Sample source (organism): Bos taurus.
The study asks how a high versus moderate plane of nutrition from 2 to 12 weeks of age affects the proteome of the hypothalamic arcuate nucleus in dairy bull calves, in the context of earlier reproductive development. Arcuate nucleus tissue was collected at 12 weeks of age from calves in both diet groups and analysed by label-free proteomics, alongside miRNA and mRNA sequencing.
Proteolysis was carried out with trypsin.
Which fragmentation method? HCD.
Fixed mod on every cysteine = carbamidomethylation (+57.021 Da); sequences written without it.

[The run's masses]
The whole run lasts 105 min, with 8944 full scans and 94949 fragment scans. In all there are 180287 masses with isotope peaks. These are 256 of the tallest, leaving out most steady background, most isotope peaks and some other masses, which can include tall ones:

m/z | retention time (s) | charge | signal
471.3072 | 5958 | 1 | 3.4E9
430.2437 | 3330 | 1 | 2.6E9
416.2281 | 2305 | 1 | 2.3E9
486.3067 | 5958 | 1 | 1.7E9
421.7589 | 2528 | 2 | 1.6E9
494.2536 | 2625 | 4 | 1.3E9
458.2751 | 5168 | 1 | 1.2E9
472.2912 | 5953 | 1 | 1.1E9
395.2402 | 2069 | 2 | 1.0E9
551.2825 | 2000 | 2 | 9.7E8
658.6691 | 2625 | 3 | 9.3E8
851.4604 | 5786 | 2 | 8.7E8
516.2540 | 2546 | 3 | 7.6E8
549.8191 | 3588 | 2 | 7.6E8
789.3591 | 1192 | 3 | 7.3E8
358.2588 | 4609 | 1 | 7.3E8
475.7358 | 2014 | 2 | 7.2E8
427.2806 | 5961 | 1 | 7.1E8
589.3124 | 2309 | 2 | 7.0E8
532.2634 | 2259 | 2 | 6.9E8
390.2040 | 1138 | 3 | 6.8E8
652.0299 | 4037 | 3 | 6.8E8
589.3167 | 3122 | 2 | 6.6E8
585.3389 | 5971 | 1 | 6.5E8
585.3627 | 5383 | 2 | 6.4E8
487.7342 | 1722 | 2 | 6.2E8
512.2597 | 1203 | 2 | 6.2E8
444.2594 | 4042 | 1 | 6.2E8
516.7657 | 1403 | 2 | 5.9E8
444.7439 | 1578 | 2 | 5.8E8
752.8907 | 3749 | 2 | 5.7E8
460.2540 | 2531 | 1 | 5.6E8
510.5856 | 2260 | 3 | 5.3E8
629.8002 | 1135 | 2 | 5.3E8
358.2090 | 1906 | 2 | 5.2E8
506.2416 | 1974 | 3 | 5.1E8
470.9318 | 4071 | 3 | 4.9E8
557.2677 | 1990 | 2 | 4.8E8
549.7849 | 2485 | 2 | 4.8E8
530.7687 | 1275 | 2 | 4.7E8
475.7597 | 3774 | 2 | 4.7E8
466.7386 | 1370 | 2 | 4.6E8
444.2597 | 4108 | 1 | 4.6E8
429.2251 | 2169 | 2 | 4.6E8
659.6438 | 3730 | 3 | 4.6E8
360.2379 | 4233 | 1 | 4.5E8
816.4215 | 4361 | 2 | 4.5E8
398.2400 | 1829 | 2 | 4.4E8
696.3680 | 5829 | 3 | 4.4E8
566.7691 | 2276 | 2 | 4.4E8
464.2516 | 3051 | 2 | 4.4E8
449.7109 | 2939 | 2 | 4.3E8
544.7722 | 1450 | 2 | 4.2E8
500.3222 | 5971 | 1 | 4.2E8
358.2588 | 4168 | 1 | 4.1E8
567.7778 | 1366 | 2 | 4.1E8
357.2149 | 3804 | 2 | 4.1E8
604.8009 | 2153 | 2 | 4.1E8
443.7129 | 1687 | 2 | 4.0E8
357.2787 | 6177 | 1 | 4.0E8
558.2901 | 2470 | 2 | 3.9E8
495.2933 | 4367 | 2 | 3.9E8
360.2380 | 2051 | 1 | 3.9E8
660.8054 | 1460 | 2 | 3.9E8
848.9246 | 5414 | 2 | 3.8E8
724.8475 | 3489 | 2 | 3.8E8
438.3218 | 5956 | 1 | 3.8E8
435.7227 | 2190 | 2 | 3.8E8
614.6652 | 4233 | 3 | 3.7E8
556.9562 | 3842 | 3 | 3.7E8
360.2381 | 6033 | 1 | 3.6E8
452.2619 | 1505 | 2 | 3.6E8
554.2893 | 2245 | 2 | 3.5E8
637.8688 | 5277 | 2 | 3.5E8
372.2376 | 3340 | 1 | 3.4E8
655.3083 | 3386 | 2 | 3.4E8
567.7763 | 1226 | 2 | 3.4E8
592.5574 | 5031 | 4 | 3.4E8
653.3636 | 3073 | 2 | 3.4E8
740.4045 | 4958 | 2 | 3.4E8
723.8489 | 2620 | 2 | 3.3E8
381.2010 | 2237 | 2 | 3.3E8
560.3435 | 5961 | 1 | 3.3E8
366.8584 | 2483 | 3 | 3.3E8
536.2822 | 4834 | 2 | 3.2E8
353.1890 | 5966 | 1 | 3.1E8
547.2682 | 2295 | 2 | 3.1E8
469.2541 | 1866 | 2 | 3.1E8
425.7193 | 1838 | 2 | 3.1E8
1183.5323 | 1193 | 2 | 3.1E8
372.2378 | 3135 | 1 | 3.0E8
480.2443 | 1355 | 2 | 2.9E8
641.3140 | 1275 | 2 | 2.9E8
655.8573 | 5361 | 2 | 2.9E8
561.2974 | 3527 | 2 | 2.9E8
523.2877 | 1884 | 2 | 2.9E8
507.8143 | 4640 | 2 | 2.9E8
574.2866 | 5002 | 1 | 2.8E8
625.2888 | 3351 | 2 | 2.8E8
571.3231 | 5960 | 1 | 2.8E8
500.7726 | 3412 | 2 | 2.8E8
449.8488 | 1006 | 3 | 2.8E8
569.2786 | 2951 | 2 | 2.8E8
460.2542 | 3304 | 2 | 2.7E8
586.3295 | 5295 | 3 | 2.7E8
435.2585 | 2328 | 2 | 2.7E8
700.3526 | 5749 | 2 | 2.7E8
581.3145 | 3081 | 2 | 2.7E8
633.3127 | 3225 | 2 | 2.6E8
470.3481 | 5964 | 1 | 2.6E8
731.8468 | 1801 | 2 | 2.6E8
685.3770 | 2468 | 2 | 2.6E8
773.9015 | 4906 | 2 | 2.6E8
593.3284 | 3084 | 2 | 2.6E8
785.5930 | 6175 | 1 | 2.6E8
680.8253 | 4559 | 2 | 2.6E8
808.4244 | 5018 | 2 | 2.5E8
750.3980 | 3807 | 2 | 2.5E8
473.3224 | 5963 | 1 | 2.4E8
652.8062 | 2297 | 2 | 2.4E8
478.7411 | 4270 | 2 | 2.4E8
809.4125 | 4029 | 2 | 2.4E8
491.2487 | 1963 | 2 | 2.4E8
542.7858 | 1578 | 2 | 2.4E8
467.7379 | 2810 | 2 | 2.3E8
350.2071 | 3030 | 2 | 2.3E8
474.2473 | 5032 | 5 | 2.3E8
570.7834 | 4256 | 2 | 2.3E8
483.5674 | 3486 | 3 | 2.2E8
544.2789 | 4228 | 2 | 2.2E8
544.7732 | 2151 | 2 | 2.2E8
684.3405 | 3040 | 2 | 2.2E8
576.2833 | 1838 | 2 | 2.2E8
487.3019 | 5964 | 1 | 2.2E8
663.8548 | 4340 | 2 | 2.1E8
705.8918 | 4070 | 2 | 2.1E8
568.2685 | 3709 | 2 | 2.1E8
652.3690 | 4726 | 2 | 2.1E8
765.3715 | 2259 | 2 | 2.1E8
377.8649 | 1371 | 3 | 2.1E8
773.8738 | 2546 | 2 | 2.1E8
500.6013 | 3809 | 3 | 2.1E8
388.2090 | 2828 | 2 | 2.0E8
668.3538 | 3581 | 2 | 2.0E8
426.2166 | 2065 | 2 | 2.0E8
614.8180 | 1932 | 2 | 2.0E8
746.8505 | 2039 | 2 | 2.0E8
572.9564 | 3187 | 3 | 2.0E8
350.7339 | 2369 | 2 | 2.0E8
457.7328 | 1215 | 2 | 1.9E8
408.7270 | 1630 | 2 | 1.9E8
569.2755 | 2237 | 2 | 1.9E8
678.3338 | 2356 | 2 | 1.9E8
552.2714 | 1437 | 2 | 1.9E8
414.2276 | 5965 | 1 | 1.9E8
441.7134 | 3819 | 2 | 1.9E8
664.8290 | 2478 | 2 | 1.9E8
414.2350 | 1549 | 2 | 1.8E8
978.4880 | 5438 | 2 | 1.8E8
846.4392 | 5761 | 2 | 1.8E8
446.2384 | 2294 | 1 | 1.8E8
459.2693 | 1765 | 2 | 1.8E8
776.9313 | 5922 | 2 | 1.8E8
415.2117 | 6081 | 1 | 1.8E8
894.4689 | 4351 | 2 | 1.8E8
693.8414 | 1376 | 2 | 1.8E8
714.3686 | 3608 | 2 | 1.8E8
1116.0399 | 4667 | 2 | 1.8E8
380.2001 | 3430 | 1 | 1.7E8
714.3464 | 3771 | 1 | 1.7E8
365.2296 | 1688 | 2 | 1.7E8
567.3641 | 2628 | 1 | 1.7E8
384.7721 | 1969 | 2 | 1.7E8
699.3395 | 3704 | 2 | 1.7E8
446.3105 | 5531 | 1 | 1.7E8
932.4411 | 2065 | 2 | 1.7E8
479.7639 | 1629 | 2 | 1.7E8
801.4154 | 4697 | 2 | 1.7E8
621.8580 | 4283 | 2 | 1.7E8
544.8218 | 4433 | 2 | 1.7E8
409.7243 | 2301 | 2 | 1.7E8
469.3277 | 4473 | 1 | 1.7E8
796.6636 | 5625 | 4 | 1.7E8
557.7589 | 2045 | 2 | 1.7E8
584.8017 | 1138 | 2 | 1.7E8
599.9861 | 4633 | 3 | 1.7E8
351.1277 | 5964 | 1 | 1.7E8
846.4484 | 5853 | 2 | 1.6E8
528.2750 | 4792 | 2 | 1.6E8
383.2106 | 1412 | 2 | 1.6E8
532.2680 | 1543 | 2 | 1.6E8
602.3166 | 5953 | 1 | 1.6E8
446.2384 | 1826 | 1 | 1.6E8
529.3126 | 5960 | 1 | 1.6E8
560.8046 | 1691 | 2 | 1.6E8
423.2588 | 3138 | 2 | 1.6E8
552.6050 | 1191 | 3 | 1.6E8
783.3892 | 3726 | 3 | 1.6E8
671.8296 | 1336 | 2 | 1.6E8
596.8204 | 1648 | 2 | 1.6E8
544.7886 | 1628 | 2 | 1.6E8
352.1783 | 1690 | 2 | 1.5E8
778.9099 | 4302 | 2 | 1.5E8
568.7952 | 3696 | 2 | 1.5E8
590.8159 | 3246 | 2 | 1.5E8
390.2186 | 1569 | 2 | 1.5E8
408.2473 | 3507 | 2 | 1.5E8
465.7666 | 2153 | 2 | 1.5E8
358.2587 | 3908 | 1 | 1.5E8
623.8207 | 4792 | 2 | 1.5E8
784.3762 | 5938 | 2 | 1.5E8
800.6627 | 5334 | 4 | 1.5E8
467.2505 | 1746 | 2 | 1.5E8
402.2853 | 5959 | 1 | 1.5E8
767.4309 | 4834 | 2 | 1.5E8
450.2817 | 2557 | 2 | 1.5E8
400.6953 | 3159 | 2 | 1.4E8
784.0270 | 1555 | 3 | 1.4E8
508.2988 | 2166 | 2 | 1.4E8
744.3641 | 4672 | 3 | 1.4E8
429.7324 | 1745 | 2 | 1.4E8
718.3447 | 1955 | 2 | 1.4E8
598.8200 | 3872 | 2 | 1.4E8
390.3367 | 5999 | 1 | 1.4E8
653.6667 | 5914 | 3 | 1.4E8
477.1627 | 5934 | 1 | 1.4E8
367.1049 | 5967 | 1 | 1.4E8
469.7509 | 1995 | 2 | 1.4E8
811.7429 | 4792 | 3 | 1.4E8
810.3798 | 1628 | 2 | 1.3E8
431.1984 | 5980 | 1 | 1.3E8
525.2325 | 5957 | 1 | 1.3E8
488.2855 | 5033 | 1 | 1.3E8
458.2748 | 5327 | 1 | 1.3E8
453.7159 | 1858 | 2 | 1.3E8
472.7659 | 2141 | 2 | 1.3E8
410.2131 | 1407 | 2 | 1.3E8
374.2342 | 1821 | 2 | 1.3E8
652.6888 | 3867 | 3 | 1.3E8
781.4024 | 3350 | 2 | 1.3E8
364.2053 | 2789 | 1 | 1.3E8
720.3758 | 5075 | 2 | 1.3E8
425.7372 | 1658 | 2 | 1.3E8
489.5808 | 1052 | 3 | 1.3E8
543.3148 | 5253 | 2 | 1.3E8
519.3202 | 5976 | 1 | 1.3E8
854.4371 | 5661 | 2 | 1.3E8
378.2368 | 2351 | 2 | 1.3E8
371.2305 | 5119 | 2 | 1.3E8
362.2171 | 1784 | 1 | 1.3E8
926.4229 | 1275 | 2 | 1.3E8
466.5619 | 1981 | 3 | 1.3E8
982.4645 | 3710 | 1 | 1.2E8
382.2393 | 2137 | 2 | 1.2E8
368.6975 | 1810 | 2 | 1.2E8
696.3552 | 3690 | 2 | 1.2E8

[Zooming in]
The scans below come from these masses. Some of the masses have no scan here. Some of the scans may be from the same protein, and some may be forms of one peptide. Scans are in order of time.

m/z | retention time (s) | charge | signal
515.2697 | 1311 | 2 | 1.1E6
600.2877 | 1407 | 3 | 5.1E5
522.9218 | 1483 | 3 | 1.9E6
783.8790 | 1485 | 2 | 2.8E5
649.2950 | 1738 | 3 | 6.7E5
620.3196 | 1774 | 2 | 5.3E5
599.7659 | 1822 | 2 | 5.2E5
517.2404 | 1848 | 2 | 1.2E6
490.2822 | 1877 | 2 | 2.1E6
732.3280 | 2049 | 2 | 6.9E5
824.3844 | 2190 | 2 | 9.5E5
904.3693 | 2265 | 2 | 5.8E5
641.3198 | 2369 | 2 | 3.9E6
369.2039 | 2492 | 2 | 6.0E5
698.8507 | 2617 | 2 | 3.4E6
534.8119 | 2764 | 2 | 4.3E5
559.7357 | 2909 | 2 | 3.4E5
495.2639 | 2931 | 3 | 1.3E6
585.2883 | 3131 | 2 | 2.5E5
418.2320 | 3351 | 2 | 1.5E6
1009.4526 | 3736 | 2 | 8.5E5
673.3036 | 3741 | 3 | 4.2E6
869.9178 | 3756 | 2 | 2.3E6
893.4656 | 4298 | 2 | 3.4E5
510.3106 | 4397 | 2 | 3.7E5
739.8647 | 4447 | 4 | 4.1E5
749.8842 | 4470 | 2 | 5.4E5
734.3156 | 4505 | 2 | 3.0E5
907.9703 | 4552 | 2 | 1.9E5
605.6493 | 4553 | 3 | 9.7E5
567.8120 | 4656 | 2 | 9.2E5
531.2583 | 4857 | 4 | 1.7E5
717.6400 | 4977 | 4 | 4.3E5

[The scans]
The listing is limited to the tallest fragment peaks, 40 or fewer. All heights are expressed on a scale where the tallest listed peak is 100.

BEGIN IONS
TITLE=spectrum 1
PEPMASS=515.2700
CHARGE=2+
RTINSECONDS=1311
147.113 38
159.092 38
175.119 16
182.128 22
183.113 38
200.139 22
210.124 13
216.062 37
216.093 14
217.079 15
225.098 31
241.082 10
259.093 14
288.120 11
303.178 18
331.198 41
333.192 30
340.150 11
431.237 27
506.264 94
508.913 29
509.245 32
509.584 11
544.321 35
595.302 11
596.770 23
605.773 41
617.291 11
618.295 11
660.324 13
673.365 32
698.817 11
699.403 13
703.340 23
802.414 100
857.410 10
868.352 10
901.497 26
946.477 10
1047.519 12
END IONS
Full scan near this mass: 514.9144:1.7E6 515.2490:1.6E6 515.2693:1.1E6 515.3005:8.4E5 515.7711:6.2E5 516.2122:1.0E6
Annotated peaks:
175.119  y1+
303.178  y2+
431.237  y3+
544.321  y4+
673.365  y5+
802.414  y6+
210.124  b2-H2O+
340.150  b3-NH3+
200.139  a2+
506.264  precursor-H2O++
Best match: QVEELQQR (confident)
Source protein: Partner of Y14 and mago (PYM1, A6QPH1)

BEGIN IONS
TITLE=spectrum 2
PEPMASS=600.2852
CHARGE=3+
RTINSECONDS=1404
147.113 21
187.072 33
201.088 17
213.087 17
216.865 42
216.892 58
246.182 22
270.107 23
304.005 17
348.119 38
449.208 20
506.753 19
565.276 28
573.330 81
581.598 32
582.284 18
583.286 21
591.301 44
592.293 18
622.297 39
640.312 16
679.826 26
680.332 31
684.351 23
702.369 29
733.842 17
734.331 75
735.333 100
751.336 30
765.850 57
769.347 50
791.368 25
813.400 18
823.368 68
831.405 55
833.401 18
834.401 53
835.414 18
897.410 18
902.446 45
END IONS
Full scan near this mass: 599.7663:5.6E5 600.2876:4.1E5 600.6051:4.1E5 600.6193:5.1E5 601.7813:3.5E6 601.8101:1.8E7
Annotated peaks:
147.113  y1+
246.182  y2+
573.330  y5+
702.369  y6+
831.405  y7+
902.446  y8+
835.414  y15++
583.286  b5+
640.312  b6+
769.347  b7+
897.410  b8+
449.208  b8++
684.351  y6-H2O+
813.400  y7-H2O+
506.753  y9-H2O++
565.276  b5-H2O+
622.297  b6-H2O+
751.336  b7-H2O+
Best match: EERPAGEQAEEPTEVK (confident)
Source protein: CapZ-interacting protein (RCSD1, Q3ZBT0)

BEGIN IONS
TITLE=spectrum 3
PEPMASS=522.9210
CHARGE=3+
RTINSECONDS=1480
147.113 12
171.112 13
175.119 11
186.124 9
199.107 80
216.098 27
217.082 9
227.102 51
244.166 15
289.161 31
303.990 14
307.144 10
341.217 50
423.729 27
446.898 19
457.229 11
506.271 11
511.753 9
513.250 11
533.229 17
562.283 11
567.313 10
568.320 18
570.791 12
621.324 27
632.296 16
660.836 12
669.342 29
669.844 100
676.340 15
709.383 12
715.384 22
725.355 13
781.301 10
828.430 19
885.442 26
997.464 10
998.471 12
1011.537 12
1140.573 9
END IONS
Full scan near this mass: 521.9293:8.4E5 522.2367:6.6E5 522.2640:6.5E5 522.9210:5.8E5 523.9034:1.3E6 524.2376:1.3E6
Annotated peaks:
175.119  y1+
289.161  y2+
533.229  y4+
632.296  y5+
828.430  y7+
885.442  y8+
511.753  y9++
562.283  y10++
676.340  y12++
216.098  b2+
Best match: TNVETHGPVVEDNR (confident)
Source protein: von Willebrand factor A domain-containing protein 5A (VWA5A, F1N0E6)

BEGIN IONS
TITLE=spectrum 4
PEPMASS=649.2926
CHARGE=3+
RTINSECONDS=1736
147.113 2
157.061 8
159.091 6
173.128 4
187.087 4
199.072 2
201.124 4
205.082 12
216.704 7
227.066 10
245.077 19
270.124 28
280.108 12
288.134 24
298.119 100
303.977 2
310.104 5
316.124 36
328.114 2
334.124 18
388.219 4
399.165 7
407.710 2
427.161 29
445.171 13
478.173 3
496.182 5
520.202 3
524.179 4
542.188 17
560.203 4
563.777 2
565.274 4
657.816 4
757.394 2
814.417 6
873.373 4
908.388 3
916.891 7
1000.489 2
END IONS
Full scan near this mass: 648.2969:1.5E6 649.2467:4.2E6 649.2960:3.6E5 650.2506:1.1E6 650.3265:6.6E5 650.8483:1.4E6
Annotated peaks:
147.113  y1+
757.394  y8+
814.417  y9+
407.710  y9++
1000.489  y10+
657.816  y14++
873.373  y18++
916.891  y19++
201.124  b2+
908.388  y19-NH3++
173.128  a2+
159.091  immonium W
Best match: ISDNSDGGEAWGGGGEGRPK (probable)
Source protein: a variant or close relative of ADP-ribosylation factor GTPase-activating protein 1 (ARFGAP1, F1MI54)

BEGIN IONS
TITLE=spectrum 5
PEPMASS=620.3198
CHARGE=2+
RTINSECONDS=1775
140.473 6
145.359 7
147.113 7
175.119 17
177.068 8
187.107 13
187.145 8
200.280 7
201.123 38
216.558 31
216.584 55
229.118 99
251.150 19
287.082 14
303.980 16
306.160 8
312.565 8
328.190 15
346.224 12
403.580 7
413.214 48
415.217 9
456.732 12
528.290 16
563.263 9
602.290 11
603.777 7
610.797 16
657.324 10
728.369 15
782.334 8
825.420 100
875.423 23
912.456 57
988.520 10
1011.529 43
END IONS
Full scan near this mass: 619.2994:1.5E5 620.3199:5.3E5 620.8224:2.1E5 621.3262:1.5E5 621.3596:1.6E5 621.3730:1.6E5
Annotated peaks:
175.119  y1+
528.290  y5+
657.324  y6+
728.369  y7+
825.420  y8+
413.214  y8++
912.456  y9+
456.732  y9++
1011.529  y10+
229.118  b2+
328.190  b3+
415.217  b4+
201.123  a2+
187.107  internal VS
Best match: VEVSPAEAQGPR (confident)
Source protein: Fraser extracellular matrix complex subunit 1 (FRAS1, F1N740)

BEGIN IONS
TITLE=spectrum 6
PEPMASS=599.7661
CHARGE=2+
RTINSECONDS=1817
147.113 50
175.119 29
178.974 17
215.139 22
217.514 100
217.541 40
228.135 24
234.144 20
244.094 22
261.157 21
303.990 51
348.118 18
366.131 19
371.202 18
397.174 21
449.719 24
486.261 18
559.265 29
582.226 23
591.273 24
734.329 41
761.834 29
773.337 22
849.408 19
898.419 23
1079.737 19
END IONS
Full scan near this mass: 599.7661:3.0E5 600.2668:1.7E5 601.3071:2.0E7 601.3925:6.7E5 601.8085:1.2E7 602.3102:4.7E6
Annotated peaks: nothing assigned
Best match: no reliable match

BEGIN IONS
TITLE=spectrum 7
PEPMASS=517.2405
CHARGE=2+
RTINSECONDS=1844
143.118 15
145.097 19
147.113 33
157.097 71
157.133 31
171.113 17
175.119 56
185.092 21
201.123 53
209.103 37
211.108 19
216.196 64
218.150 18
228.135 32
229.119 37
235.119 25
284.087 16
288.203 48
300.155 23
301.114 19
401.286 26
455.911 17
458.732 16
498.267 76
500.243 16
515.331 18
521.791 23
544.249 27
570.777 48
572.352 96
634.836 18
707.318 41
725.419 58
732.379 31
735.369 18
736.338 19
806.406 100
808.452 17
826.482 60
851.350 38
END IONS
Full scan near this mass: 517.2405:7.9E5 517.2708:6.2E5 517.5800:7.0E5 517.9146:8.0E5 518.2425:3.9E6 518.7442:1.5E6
Annotated peaks:
175.119  y1+
288.203  y2+
401.286  y3+
515.331  y4+
572.352  y5+
732.379  y6+
284.087  b3-H2O+
Best match: EGDCGNILR (confident)
Source protein: Thialysine N-epsilon-acetyltransferase (SAT2, Q7PCJ8)

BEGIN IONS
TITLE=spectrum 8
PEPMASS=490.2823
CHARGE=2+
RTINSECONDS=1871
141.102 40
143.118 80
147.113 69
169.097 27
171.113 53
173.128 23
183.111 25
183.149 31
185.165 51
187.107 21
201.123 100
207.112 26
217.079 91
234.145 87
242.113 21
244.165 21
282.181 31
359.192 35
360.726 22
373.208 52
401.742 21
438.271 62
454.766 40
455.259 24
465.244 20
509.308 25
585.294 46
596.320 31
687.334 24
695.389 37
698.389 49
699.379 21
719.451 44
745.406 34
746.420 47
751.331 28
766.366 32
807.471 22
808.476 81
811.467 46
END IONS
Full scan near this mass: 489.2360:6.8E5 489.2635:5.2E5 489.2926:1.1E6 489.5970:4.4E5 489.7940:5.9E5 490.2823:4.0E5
Annotated peaks:
147.113  y1+
234.145  y2+
585.294  y5+
698.389  y6+
811.467  y7+
454.766  y8++
169.097  b2+
282.181  b3+
746.420  b7+
141.102  a2+
465.244  internal LHVD
Best match: APILHVDSK (confident)
Source protein: Glutathione hydrolase 5 proenzyme (GGT5, A0AAA9TEN6)

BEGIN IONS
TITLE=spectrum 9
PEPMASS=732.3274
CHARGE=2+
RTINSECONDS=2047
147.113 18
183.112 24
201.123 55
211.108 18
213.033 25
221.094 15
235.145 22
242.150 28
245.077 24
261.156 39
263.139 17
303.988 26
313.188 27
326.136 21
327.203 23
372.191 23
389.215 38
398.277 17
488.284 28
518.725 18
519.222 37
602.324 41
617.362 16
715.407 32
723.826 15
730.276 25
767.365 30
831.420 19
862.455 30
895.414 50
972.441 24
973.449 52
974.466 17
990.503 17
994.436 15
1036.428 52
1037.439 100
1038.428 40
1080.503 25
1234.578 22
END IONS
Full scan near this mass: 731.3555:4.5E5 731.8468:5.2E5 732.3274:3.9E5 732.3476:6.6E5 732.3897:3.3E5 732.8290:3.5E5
Annotated peaks:
147.113  y1+
767.365  y7+
895.414  y9+
1080.503  y11+
221.094  b2+
831.420  y9-CH4SO+
723.826  precursor-NH3++
Best match: YGYGQGAGTLSM[Oxidation]DK (probable)
Source protein: Cysteine and glycine-rich protein 1 (CSRP1, Q3MHY1)

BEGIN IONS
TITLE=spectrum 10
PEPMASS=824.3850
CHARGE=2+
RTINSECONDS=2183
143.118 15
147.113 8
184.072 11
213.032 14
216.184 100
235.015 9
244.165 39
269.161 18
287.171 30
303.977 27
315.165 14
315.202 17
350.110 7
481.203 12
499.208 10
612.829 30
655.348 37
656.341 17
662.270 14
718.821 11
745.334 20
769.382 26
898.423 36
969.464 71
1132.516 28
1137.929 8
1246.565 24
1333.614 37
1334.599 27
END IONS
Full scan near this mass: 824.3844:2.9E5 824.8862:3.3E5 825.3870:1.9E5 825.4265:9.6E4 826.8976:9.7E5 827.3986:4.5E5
Annotated peaks:
147.113  y1+
244.165  y2+
315.202  y3+
769.382  y7+
898.423  y8+
969.464  y9+
1132.516  y10+
1246.565  y11+
315.165  b4+
184.072  b3-H2O+
662.270  b7-NH3+
287.171  a4+
Best match: GSGISNYAENPQDAPK (confident)
Source protein: apyrase (ENTPD3, A0A3Q1MDD8)

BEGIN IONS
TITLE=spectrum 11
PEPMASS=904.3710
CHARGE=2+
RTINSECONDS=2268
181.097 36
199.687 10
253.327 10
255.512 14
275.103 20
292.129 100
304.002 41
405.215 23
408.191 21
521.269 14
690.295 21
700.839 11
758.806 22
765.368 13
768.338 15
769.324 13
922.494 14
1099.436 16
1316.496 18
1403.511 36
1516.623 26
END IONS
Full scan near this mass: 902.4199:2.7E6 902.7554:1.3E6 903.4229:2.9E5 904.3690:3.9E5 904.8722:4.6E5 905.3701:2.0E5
Annotated peaks:
408.191  y3+
521.269  y4+
768.338  y6+
1099.436  y9+
1316.496  y11+
1403.511  y12+
1516.623  y13+
758.806  y13++
292.129  b2+
405.215  b3+
275.103  b2-NH3+
Best match: YQLSGCSEDSCLNM[Oxidation]K (confident)
Source protein: von Willebrand factor A domain-containing protein 5A (VWA5A, F1N0E6)

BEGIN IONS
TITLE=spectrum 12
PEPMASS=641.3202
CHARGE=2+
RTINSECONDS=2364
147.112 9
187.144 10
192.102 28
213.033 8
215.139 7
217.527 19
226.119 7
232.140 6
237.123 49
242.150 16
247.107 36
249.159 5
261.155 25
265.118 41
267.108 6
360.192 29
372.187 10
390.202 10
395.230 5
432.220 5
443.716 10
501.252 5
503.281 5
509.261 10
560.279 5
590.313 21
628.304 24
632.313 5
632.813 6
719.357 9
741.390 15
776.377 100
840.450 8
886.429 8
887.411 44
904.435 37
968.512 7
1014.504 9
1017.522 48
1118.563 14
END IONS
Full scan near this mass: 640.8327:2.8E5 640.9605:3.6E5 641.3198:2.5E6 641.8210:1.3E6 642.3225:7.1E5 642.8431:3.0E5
Annotated peaks:
147.112  y1+
261.155  y2+
390.202  y3+
503.281  y4+
590.313  y5+
719.357  y6+
776.377  y7+
904.435  y8+
1017.522  y9+
509.261  y9++
1118.563  y10+
265.118  b2+
372.187  y3-H2O+
886.429  y8-H2O+
887.411  y8-NH3+
443.716  y8-H2O++
247.107  b2-H2O+
360.192  b3-H2O+
237.123  a2+
632.313  precursor-H2O++
187.144  internal TL-CO
215.139  internal TL
242.150  internal LQ
632.813  precursor-H2O++ 13C
Best match: YTLQGESLENK (confident)
Source protein: von Willebrand factor A domain-containing protein 5A (VWA5A, F1N0E6)

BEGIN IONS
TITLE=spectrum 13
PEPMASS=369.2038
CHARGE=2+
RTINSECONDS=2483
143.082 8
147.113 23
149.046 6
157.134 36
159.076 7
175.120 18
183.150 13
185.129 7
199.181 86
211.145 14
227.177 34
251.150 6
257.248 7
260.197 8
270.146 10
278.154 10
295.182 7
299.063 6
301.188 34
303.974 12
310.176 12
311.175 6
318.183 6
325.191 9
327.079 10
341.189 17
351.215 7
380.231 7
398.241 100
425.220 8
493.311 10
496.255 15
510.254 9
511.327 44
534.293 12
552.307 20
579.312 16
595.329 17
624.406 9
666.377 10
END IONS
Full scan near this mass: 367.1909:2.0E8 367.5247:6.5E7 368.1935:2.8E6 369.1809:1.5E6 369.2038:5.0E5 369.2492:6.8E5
Annotated peaks:
147.113  y1+
278.154  y2+
425.220  y3+
496.255  y4+
595.329  y5+
143.082  b2+
Best match: AAVAFMK (probable)
Source protein: von Willebrand factor A domain-containing protein 5A (VWA5A, F1N0E6)

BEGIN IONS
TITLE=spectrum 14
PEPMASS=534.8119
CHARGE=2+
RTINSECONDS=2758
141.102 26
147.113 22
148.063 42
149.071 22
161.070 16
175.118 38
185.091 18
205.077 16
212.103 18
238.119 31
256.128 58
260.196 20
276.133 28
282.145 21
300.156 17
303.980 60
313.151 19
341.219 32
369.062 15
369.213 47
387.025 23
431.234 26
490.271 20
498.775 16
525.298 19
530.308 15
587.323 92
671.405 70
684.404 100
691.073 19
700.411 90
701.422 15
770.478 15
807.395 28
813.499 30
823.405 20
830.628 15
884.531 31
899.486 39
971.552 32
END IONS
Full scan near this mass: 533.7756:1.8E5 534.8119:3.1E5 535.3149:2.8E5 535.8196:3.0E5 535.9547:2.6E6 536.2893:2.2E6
Annotated peaks:
175.118  y1+
431.234  y5+
530.308  y6+
587.323  y7+
700.411  y8+
813.499  y9+
884.531  y10+
971.552  y11+
185.091  b2+
256.128  b3+
369.213  b4+
238.119  b3-H2O+
341.219  a4+
Best match: PSAIIGVAGAGR (confident)
Source protein: Malic enzyme (ME2, A0A3Q1MWG7)

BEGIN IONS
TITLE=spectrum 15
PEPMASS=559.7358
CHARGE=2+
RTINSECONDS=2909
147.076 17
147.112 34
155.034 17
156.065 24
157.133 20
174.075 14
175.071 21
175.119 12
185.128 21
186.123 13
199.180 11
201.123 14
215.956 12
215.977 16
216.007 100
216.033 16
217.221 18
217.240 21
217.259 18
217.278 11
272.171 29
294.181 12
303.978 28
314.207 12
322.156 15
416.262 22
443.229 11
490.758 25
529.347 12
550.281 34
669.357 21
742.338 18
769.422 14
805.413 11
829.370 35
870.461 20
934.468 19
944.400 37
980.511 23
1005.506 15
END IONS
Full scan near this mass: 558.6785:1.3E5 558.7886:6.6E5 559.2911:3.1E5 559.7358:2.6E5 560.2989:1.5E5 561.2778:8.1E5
Annotated peaks:
147.112  y1+
294.181  y2+
742.338  y6+
829.370  y7+
944.400  y8+
175.071  b2+
147.076  a2+
Best match: SSDSFDDAFK (confident)
Source protein: Cap-specific mRNA (nucleoside-2'-O-)-methyltransferase 1 (CMTR1, A2VE39)
Probable co-eluting peptide: LAEEM[Oxidation]LGLAR, 2+, precursor 559.80. Ions: y1+ 175.119, b2+ 185.128, y4+ 416.262, y5+ 529.347, y8+ 934.468, y9+ 1005.506

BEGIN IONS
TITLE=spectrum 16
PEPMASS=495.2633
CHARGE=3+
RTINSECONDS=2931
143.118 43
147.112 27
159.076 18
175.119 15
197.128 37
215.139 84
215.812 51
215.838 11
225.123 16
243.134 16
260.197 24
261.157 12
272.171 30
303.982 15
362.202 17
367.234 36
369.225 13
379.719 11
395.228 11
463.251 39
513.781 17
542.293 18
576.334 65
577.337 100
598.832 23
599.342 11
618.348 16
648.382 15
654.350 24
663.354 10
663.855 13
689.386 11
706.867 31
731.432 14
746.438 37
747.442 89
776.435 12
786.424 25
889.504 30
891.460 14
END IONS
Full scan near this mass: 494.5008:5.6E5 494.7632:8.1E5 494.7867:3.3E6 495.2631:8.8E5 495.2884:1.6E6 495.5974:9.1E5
Annotated peaks:
147.112  y1+
260.197  y2+
689.386  y6+
889.504  y8+
513.781  y9++
542.293  y10++
598.832  y11++
663.354  y12++
706.867  y13++
159.076  b2+
215.139  y4-NH3++
654.350  y12-H2O++
663.855  y12++ 13C
Best match: ASELGHSLNESVLK (confident)
Source protein: ADP-ribosylation factor GTPase-activating protein 1 (ARFGAP1, F1MI54)

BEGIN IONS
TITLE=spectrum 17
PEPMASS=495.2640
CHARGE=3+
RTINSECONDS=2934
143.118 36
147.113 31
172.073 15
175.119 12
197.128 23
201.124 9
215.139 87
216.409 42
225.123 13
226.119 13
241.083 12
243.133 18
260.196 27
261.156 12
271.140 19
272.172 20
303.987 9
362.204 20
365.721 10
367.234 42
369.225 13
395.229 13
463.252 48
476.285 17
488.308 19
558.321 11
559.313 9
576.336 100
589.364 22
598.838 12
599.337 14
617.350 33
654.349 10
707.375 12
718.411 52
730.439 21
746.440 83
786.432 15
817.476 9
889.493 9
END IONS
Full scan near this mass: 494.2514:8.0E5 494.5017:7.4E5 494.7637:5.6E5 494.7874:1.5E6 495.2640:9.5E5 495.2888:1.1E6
Same precursor as scan 16 and at about the same time. Shared peaks include scan 16's y1+, y2+, y8+ and y11++.
Annotated peaks:
147.113  y1+
260.196  y2+
889.493  y8+
598.838  y11++
215.139  y4-NH3++
558.321  y5-NH3+
654.349  y12-H2O++
599.337  y11++ 13C
Best match: ASELGHSLNESVLK (possible)
Source protein: ADP-ribosylation factor GTPase-activating protein 1 (ARFGAP1, F1MI54), if the peptide is right

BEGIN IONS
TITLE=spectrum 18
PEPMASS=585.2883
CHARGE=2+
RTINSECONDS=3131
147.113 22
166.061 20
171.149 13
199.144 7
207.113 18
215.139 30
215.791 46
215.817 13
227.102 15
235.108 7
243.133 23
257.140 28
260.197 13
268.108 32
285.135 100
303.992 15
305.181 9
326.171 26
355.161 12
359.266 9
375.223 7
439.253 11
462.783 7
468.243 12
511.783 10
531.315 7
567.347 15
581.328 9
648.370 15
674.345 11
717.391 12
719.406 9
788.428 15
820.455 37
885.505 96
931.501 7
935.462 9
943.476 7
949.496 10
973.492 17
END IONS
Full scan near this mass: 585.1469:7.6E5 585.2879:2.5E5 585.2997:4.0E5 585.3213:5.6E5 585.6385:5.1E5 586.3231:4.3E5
Annotated peaks:
147.113  y1+
375.223  y3+
531.315  y5+
717.391  y6+
788.428  y7+
935.462  y8+
468.243  y8++
235.108  b2+
207.113  a2+
Best match: YAM[Oxidation]AWGVVEK (probable)
Source protein: Serine beta-lactamase-like protein LACTB, mitochondrial (LACTB, P83095)

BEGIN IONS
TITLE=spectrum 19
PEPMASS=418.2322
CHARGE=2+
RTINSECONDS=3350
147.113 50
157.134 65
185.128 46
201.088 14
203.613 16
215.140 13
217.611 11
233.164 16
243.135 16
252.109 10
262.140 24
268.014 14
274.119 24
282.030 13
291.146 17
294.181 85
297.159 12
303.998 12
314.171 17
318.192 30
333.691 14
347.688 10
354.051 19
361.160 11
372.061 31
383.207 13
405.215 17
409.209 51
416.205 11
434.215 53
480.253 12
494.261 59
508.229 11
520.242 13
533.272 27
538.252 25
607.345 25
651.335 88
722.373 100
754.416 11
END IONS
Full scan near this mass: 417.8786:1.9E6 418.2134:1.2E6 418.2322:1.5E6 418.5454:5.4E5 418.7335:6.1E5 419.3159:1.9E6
Annotated peaks:
147.113  y1+
262.140  y2+
409.209  y3+
538.252  y4+
651.335  y5+
722.373  y6+
185.128  b2+
520.242  y4-H2O+
157.134  a2+
215.140  internal LE-CO
243.135  internal LE
314.171  internal ALE
Best match: IALEFDK (confident)
Source protein: Serine beta-lactamase-like protein LACTB, mitochondrial (LACTB, P83095)

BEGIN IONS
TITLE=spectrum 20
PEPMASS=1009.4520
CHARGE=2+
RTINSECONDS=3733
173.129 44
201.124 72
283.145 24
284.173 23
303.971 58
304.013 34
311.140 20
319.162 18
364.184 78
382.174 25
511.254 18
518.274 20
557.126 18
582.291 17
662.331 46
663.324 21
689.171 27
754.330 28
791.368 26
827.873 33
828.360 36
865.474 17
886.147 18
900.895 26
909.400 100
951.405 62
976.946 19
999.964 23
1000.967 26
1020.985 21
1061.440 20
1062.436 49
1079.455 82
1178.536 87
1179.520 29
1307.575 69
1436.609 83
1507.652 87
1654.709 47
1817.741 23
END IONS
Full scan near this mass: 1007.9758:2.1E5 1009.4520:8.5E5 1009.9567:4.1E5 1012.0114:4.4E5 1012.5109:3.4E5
Annotated peaks:
284.173  y2+
518.274  y4+
662.331  y6+
791.368  y7+
951.405  y8+
1079.455  y9+
1178.536  y10+
1307.575  y11+
1436.609  y12+
1507.652  y13+
754.330  y13++
1654.709  y14+
827.873  y14++
909.400  y15++
201.124  b2+
364.184  b3+
511.254  b4+
582.291  b5+
1061.440  y9-H2O+
1062.436  y9-NH3+
900.895  y15-NH3++
173.129  a2+
283.145  internal YF-CO
311.140  internal YF
382.174  internal YFA
Best match: TVYFAEEVQCEGSSFHK (confident)
Source protein: Cysteine and glycine-rich protein 1 (CSRP1, Q3MHY1)

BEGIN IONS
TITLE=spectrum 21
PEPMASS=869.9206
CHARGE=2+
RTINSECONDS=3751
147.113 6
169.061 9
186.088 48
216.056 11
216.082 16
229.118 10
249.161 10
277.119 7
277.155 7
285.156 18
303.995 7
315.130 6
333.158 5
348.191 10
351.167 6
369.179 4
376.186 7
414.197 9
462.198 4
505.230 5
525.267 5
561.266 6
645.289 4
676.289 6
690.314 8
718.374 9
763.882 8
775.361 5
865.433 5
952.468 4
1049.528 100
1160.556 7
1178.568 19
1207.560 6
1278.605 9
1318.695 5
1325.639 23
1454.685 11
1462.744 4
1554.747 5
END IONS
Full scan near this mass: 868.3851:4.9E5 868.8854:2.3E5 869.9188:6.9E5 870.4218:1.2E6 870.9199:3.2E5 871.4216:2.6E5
Annotated peaks:
147.113  y1+
718.374  y6+
952.468  y8+
1049.528  y9+
525.267  y9++
1178.568  y10+
1325.639  y11+
1454.685  y12+
186.088  b2+
285.156  b3+
414.197  b4+
561.266  b5+
690.314  b6+
1160.556  y10-H2O+
169.061  b2-NH3+
229.118  internal VE
277.119  internal EF
376.186  internal VEF
505.230  internal VEFE
676.289  internal PSFSQE
Best match: GQVEFEPSFSQEVQK (confident)
Source protein: Glutathione hydrolase 5 proenzyme (GGT5, A0AAA9TEN6)

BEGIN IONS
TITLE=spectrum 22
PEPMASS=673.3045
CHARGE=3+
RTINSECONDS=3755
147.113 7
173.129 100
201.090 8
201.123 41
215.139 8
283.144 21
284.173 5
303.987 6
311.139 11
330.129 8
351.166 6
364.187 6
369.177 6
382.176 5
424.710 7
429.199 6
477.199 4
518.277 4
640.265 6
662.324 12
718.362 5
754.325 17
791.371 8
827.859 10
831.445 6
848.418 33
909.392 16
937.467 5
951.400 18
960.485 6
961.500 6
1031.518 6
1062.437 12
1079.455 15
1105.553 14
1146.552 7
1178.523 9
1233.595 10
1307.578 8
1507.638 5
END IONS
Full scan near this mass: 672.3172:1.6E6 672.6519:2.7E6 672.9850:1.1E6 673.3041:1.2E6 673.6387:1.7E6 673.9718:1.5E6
The same neutral mass as scan 20, in a different charge state and at about the same time. Shared peaks include scan 20's y8+, y9+, y10+, y11+, y13+, y13++, y14++ and y15++.
Annotated peaks:
147.113  y1+
284.173  y2+
518.277  y4+
662.324  y6+
791.371  y7+
951.400  y8+
1079.455  y9+
1178.523  y10+
1307.578  y11+
1507.638  y13+
754.325  y13++
827.859  y14++
909.392  y15++
201.123  b2+
364.187  b3+
1062.437  y9-NH3+
173.129  a2+
283.144  internal YF-CO
311.139  internal YF
330.129  internal AEE
382.176  internal YFA
429.199  internal AEEV
477.199  internal FAEE
Best match: TVYFAEEVQCEGSSFHK (confident)
Source protein: Cysteine and glycine-rich protein 1 (CSRP1, Q3MHY1)
Probable co-eluting peptide: ISDAELEAELEK, 2+, precursor 673.84. Ions: y6+ 718.362, y7+ 831.445, y8+ 960.485, y10+ 1146.552

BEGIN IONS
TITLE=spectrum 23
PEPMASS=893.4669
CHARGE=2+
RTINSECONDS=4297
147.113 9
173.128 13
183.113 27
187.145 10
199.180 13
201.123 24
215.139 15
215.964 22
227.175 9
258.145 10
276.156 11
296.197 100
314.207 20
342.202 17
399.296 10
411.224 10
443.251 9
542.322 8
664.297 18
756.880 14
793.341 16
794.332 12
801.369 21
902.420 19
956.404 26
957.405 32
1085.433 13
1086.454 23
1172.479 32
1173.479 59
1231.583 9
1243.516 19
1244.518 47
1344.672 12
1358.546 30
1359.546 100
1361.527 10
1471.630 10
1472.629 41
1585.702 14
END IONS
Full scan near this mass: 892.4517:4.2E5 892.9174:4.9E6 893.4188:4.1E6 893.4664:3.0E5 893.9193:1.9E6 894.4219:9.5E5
Annotated peaks:
147.113  y1+
1344.672  y13+
201.123  y2-NH3+
314.207  y3-NH3+
542.322  y5-NH3+
Best match: ASIGIANESGETPLDIAK (possible)
Source protein: ArfGAP with SH3 domain, ankyrin repeat and PH domain 2 (ASAP2, A0A3Q1M154), if the peptide is right
Probable co-eluting peptide: VTLLDASEYECEVEK, 2+, precursor 892.92. Ions: y2+ 276.156, y5+ 664.297, y6+ 793.341, y7+ 956.404, y9+ 1172.479, y10+ 1243.516, y11+ 1358.546, y12+ 1471.630

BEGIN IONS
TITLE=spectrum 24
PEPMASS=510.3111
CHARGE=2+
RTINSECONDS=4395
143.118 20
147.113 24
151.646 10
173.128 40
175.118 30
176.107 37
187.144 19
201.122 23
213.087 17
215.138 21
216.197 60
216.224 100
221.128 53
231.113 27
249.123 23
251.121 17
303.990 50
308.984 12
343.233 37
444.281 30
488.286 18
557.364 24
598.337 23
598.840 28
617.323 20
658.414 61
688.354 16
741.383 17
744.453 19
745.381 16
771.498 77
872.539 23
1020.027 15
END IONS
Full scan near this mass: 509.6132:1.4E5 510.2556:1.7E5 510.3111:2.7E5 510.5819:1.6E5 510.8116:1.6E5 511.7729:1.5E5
Annotated peaks:
147.113  y1+
343.233  y3+
444.281  y4+
557.364  y5+
658.414  y6+
771.498  y7+
872.539  y8+
249.123  b2+
231.113  b2-H2O+
221.128  a2+
Best match: FTITITPVK (confident)
Source protein: Fraser extracellular matrix complex subunit 1 (FRAS1, F1N740)

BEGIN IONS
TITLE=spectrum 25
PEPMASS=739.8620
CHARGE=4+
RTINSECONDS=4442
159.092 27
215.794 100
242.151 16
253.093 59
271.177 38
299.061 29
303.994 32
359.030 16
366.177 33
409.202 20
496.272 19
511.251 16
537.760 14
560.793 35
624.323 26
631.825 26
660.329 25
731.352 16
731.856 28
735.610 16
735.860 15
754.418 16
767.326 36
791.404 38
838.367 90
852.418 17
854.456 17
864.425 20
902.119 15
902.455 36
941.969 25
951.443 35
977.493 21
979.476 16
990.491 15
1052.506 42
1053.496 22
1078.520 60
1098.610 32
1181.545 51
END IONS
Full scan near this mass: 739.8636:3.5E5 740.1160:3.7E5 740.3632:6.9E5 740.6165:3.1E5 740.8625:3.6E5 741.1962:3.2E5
Annotated peaks:
852.418  y8+
1078.520  y10+
791.404  y15++
941.969  y18++
977.493  y19++
864.425  y25+++
902.119  y26+++
253.093  b2+
366.177  b3+
409.202  b8++
537.760  b10++
979.476  b19-H2O++
735.610  precursor-NH3++++
159.092  immonium W
735.860  precursor-NH3++++ 13C
902.455  y26+++ 13C
Best match: DHLAAATHWASVDPAVVHPELN[Deamidated]GAAYSR (likely)
Source protein: C-terminal binding protein 1 (CTBP1, A0A3Q1M504), if the peptide is right

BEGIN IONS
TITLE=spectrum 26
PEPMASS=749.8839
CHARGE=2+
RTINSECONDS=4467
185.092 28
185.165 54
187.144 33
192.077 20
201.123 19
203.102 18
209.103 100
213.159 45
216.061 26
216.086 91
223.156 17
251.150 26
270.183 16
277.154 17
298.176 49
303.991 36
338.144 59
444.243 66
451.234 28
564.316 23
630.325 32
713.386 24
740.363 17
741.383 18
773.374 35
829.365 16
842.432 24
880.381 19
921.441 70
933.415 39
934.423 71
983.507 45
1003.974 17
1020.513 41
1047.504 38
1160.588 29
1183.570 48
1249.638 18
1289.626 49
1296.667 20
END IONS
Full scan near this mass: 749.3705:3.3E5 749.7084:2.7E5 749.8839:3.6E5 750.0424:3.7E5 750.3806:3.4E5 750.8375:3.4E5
Annotated peaks:
444.243  y4+
630.325  y5+
921.441  y7+
1020.513  y8+
1183.570  y9+
1296.667  y10+
203.102  b2+
741.383  b6+
740.363  y6-H2O+
185.092  b2-H2O+
298.176  b3-H2O+
713.386  a6+
Best match: TTIYVYQWPAEK (confident)
Source protein: apyrase (ENTPD3, A0A3Q1MDD8)

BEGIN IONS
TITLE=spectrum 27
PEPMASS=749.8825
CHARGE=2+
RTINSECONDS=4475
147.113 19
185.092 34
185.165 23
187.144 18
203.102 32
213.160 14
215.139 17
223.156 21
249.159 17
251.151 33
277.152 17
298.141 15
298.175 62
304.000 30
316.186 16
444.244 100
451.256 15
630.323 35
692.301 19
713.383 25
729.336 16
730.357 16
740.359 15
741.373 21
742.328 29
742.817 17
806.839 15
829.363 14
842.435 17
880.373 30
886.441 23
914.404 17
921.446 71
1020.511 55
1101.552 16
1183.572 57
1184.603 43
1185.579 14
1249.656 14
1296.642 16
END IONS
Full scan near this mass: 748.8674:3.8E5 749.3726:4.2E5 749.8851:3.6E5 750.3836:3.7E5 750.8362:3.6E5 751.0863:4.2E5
The same precursor as scan 26 and at about the same time. Shared peaks include scan 26's b2+, b6+, y4+, y5+, y7+, y8+ and y9+.
Annotated peaks:
147.113  y1+
444.244  y4+
630.323  y5+
921.446  y7+
1020.511  y8+
1183.572  y9+
203.102  b2+
316.186  b3+
741.373  b6+
185.092  b2-H2O+
298.175  b3-H2O+
713.383  a6+
187.144  internal TI-CO
215.139  internal TI
249.159  internal IY-CO
277.152  internal IY
298.141  internal PAE
Best match: TTIYVYQWPAEK (confident)
Source protein: apyrase (ENTPD3, A0A3Q1MDD8)

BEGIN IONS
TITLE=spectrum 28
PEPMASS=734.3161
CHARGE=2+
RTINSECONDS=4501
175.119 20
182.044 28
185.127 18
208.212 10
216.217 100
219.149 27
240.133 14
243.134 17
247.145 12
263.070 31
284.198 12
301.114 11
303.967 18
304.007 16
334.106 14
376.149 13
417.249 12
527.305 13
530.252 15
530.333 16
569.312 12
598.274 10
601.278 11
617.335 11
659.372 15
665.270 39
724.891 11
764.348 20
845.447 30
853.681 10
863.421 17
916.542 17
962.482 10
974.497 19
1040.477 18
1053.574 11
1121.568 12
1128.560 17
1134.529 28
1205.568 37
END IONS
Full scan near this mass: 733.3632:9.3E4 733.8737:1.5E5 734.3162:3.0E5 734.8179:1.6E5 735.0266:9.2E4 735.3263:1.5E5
Annotated peaks:
175.119  y1+
417.249  y3+
530.333  y4+
659.372  y5+
845.447  y6+
974.497  y7+
1134.529  y8+
1205.568  y9+
263.070  b2+
334.106  b3+
Best match: DM[Oxidation]ACEWELLER (confident)
Source protein: von Willebrand factor A domain-containing protein 5A (VWA5A, F1N0E6)

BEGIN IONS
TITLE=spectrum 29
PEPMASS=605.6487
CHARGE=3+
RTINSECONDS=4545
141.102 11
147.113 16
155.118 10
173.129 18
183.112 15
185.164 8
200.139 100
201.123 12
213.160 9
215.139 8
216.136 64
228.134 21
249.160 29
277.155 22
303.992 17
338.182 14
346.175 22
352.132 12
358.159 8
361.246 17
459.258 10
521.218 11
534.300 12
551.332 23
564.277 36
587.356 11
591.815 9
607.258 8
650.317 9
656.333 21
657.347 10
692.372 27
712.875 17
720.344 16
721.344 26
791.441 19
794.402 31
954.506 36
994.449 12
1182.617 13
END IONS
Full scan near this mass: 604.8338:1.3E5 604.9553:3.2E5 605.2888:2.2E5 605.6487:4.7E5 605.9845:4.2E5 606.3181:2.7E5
Annotated peaks:
338.182  y2+
564.277  y4+
692.372  y5+
791.441  y6+
954.506  y7+
534.300  y8++
1182.617  y9+
591.815  y9++
656.333  y10++
712.875  y11++
794.402  y12++
228.134  b2+
200.139  a2+
249.160  internal IY-CO
277.155  internal IY
358.159  internal LED
Best match: NIYLEDIYVKPEYR (confident)
Source protein: Thialysine N-epsilon-acetyltransferase (SAT2, Q7PCJ8)

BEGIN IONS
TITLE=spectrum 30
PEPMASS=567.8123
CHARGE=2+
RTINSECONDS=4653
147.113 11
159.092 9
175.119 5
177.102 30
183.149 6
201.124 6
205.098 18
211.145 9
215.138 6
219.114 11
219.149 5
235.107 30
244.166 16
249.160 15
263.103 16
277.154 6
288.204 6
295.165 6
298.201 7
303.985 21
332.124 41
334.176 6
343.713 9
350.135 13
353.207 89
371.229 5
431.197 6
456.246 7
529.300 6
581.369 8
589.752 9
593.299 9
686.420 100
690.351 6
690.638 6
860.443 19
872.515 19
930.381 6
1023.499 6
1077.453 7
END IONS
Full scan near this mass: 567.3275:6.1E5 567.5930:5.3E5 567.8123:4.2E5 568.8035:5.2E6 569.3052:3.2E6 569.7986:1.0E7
Annotated peaks:
175.119  y1+
686.420  y6+
343.713  y6++
872.515  y8+
263.103  b2+
350.135  b3+
332.124  b3-H2O+
235.107  a2+
334.176  internal FSV
Best match: DFSVPLTISR (probable)
Source protein: PDZ and LIM domain protein 4 (PDLIM4, Q3T005)

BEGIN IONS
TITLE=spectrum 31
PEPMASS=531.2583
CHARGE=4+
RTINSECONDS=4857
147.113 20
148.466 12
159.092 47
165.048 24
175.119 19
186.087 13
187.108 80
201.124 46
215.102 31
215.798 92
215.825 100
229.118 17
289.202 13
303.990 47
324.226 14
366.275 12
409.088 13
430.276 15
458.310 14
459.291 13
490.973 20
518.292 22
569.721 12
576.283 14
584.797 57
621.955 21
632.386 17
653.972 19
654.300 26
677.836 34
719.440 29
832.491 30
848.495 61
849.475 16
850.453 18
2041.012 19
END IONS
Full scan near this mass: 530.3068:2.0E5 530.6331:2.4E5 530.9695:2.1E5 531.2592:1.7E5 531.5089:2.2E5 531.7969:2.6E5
Annotated peaks:
175.119  y1+
430.276  y4+
584.797  y10++
677.836  y11++
186.087  b3+
576.283  y10-NH3++
159.092  immonium W
Best match: GGAQEPDLWSETFHHLAAR (probable)
Source protein: von Willebrand factor A domain containing 5B1 (VWA5B1, E1BB39)

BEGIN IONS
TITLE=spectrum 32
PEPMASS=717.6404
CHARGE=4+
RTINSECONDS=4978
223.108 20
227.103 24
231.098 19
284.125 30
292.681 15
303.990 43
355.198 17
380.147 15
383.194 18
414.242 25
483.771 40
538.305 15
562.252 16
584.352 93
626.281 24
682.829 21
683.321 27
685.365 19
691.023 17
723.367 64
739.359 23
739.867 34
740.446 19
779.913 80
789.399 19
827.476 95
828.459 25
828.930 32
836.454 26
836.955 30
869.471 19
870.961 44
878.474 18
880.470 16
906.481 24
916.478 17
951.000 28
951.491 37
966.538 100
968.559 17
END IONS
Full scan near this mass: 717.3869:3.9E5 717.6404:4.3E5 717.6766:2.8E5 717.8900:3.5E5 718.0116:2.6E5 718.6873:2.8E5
Annotated peaks:
584.352  y5+
292.681  y5++
740.446  y7+
869.471  y8+
966.538  y9+
483.771  y9++
880.470  y26+++
723.367  b14++
779.913  b15++
836.454  b16++
951.000  b19++
870.961  b17-H2O++
906.481  b18-H2O++
227.103  internal PE
284.125  internal PEG
383.194  internal PEGV
836.955  b16++ 13C
Best match: NLTHFGVVHGPSAQLLSAAPEGVPLAQR selected as M+1 (probable)
Source protein: WD repeat domain 54 (WDR54, A0AAF6DMI3)

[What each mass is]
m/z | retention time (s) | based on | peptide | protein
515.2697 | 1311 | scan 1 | QVEELQQR | PYM1
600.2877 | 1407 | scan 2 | EERPAGEQAEEPTEVK | RCSD1
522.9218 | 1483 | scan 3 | TNVETHGPVVEDNR | VWA5A
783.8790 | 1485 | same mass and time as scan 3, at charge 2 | TNVETHGPVVEDNR | VWA5A
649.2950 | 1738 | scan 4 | ISDNSDGGEAWGGGGEGRPK | a variant or close relative of ARFGAP1
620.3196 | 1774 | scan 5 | VEVSPAEAQGPR | FRAS1
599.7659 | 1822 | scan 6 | no label | -
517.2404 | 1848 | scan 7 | EGDCGNILR | SAT2
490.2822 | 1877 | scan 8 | APILHVDSK | GGT5
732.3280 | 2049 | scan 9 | YGYGQGAGTLSM[Oxidation]DK | CSRP1
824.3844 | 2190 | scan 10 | GSGISNYAENPQDAPK | ENTPD3
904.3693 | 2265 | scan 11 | YQLSGCSEDSCLNM[Oxidation]K | VWA5A
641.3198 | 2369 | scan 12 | YTLQGESLENK | VWA5A
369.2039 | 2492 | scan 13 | AAVAFMK | VWA5A
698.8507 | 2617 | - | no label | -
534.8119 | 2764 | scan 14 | PSAIIGVAGAGR | ME2
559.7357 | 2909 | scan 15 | SSDSFDDAFK | CMTR1
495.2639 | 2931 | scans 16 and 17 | ASELGHSLNESVLK | ARFGAP1
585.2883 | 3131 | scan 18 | YAM[Oxidation]AWGVVEK | LACTB
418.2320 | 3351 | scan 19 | IALEFDK | LACTB
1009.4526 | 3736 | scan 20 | TVYFAEEVQCEGSSFHK | CSRP1
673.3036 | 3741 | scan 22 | TVYFAEEVQCEGSSFHK | CSRP1
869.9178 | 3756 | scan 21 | GQVEFEPSFSQEVQK | GGT5
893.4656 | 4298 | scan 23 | ASIGIANESGETPLDIAK (uncertain) | ASAP2, if the peptide is right
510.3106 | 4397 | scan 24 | FTITITPVK | FRAS1
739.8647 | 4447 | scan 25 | DHLAAATHWASVDPAVVHPELN[Deamidated]GAAYSR (uncertain) | CTBP1, if the peptide is right
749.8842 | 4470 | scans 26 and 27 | TTIYVYQWPAEK | ENTPD3
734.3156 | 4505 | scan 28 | DM[Oxidation]ACEWELLER | VWA5A
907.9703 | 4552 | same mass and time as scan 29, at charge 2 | NIYLEDIYVKPEYR | SAT2
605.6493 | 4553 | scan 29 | NIYLEDIYVKPEYR | SAT2
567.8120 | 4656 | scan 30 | DFSVPLTISR | PDLIM4
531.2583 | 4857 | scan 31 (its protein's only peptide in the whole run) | GGAQEPDLWSETFHHLAAR | VWA5B1 (rests on one peptide)
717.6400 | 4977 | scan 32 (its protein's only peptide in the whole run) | NLTHFGVVHGPSAQLLSAAPEGVPLAQR selected as M+1 | WDR54 (rests on one peptide)

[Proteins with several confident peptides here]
- Scans 3, 11, 12, 13 and 28: 5 peptides of von Willebrand factor A domain-containing protein 5A (VWA5A, F1N0E6). These scans cover residues 153-167, 520-530, 666-679, 739-749 and 769-775 of its 785 residues.
- Scans 4 and 16: 2 peptides of ADP-ribosylation factor GTPase-activating protein 1 (ARFGAP1, F1MI54) or of its close relatives. Scan 17 may belong here too.
- Scans 5 and 24: 2 peptides of Fraser extracellular matrix complex subunit 1 (FRAS1, F1N740). These scans cover residues 1699-1710 and 1820-1828 of its 4010 residues.
- Scans 7 and 29: 2 peptides of Thialysine N-epsilon-acetyltransferase (SAT2, Q7PCJ8). These scans cover residues 11-19 and 88-101 of its 170 residues.
- Scans 8 and 21: 2 peptides of Glutathione hydrolase 5 proenzyme (GGT5, A0AAA9TEN6). These scans cover residues 523-546 of its 590 residues.
- Scans 9, 20 and 22: 2 peptides of Cysteine and glycine-rich protein 1 (CSRP1, Q3MHY1). These scans cover residues 16-32 and 71-84 of its 193 residues.
- Scans 10, 26 and 27: 2 peptides of apyrase (ENTPD3, A0A3Q1MDD8). These scans cover residues 68-79 and 96-111 of its 529 residues.
- Scans 18 and 19: 2 peptides of Serine beta-lactamase-like protein LACTB, mitochondrial (LACTB, P83095). These scans cover residues 467-476 and 544-550 of its 556 residues.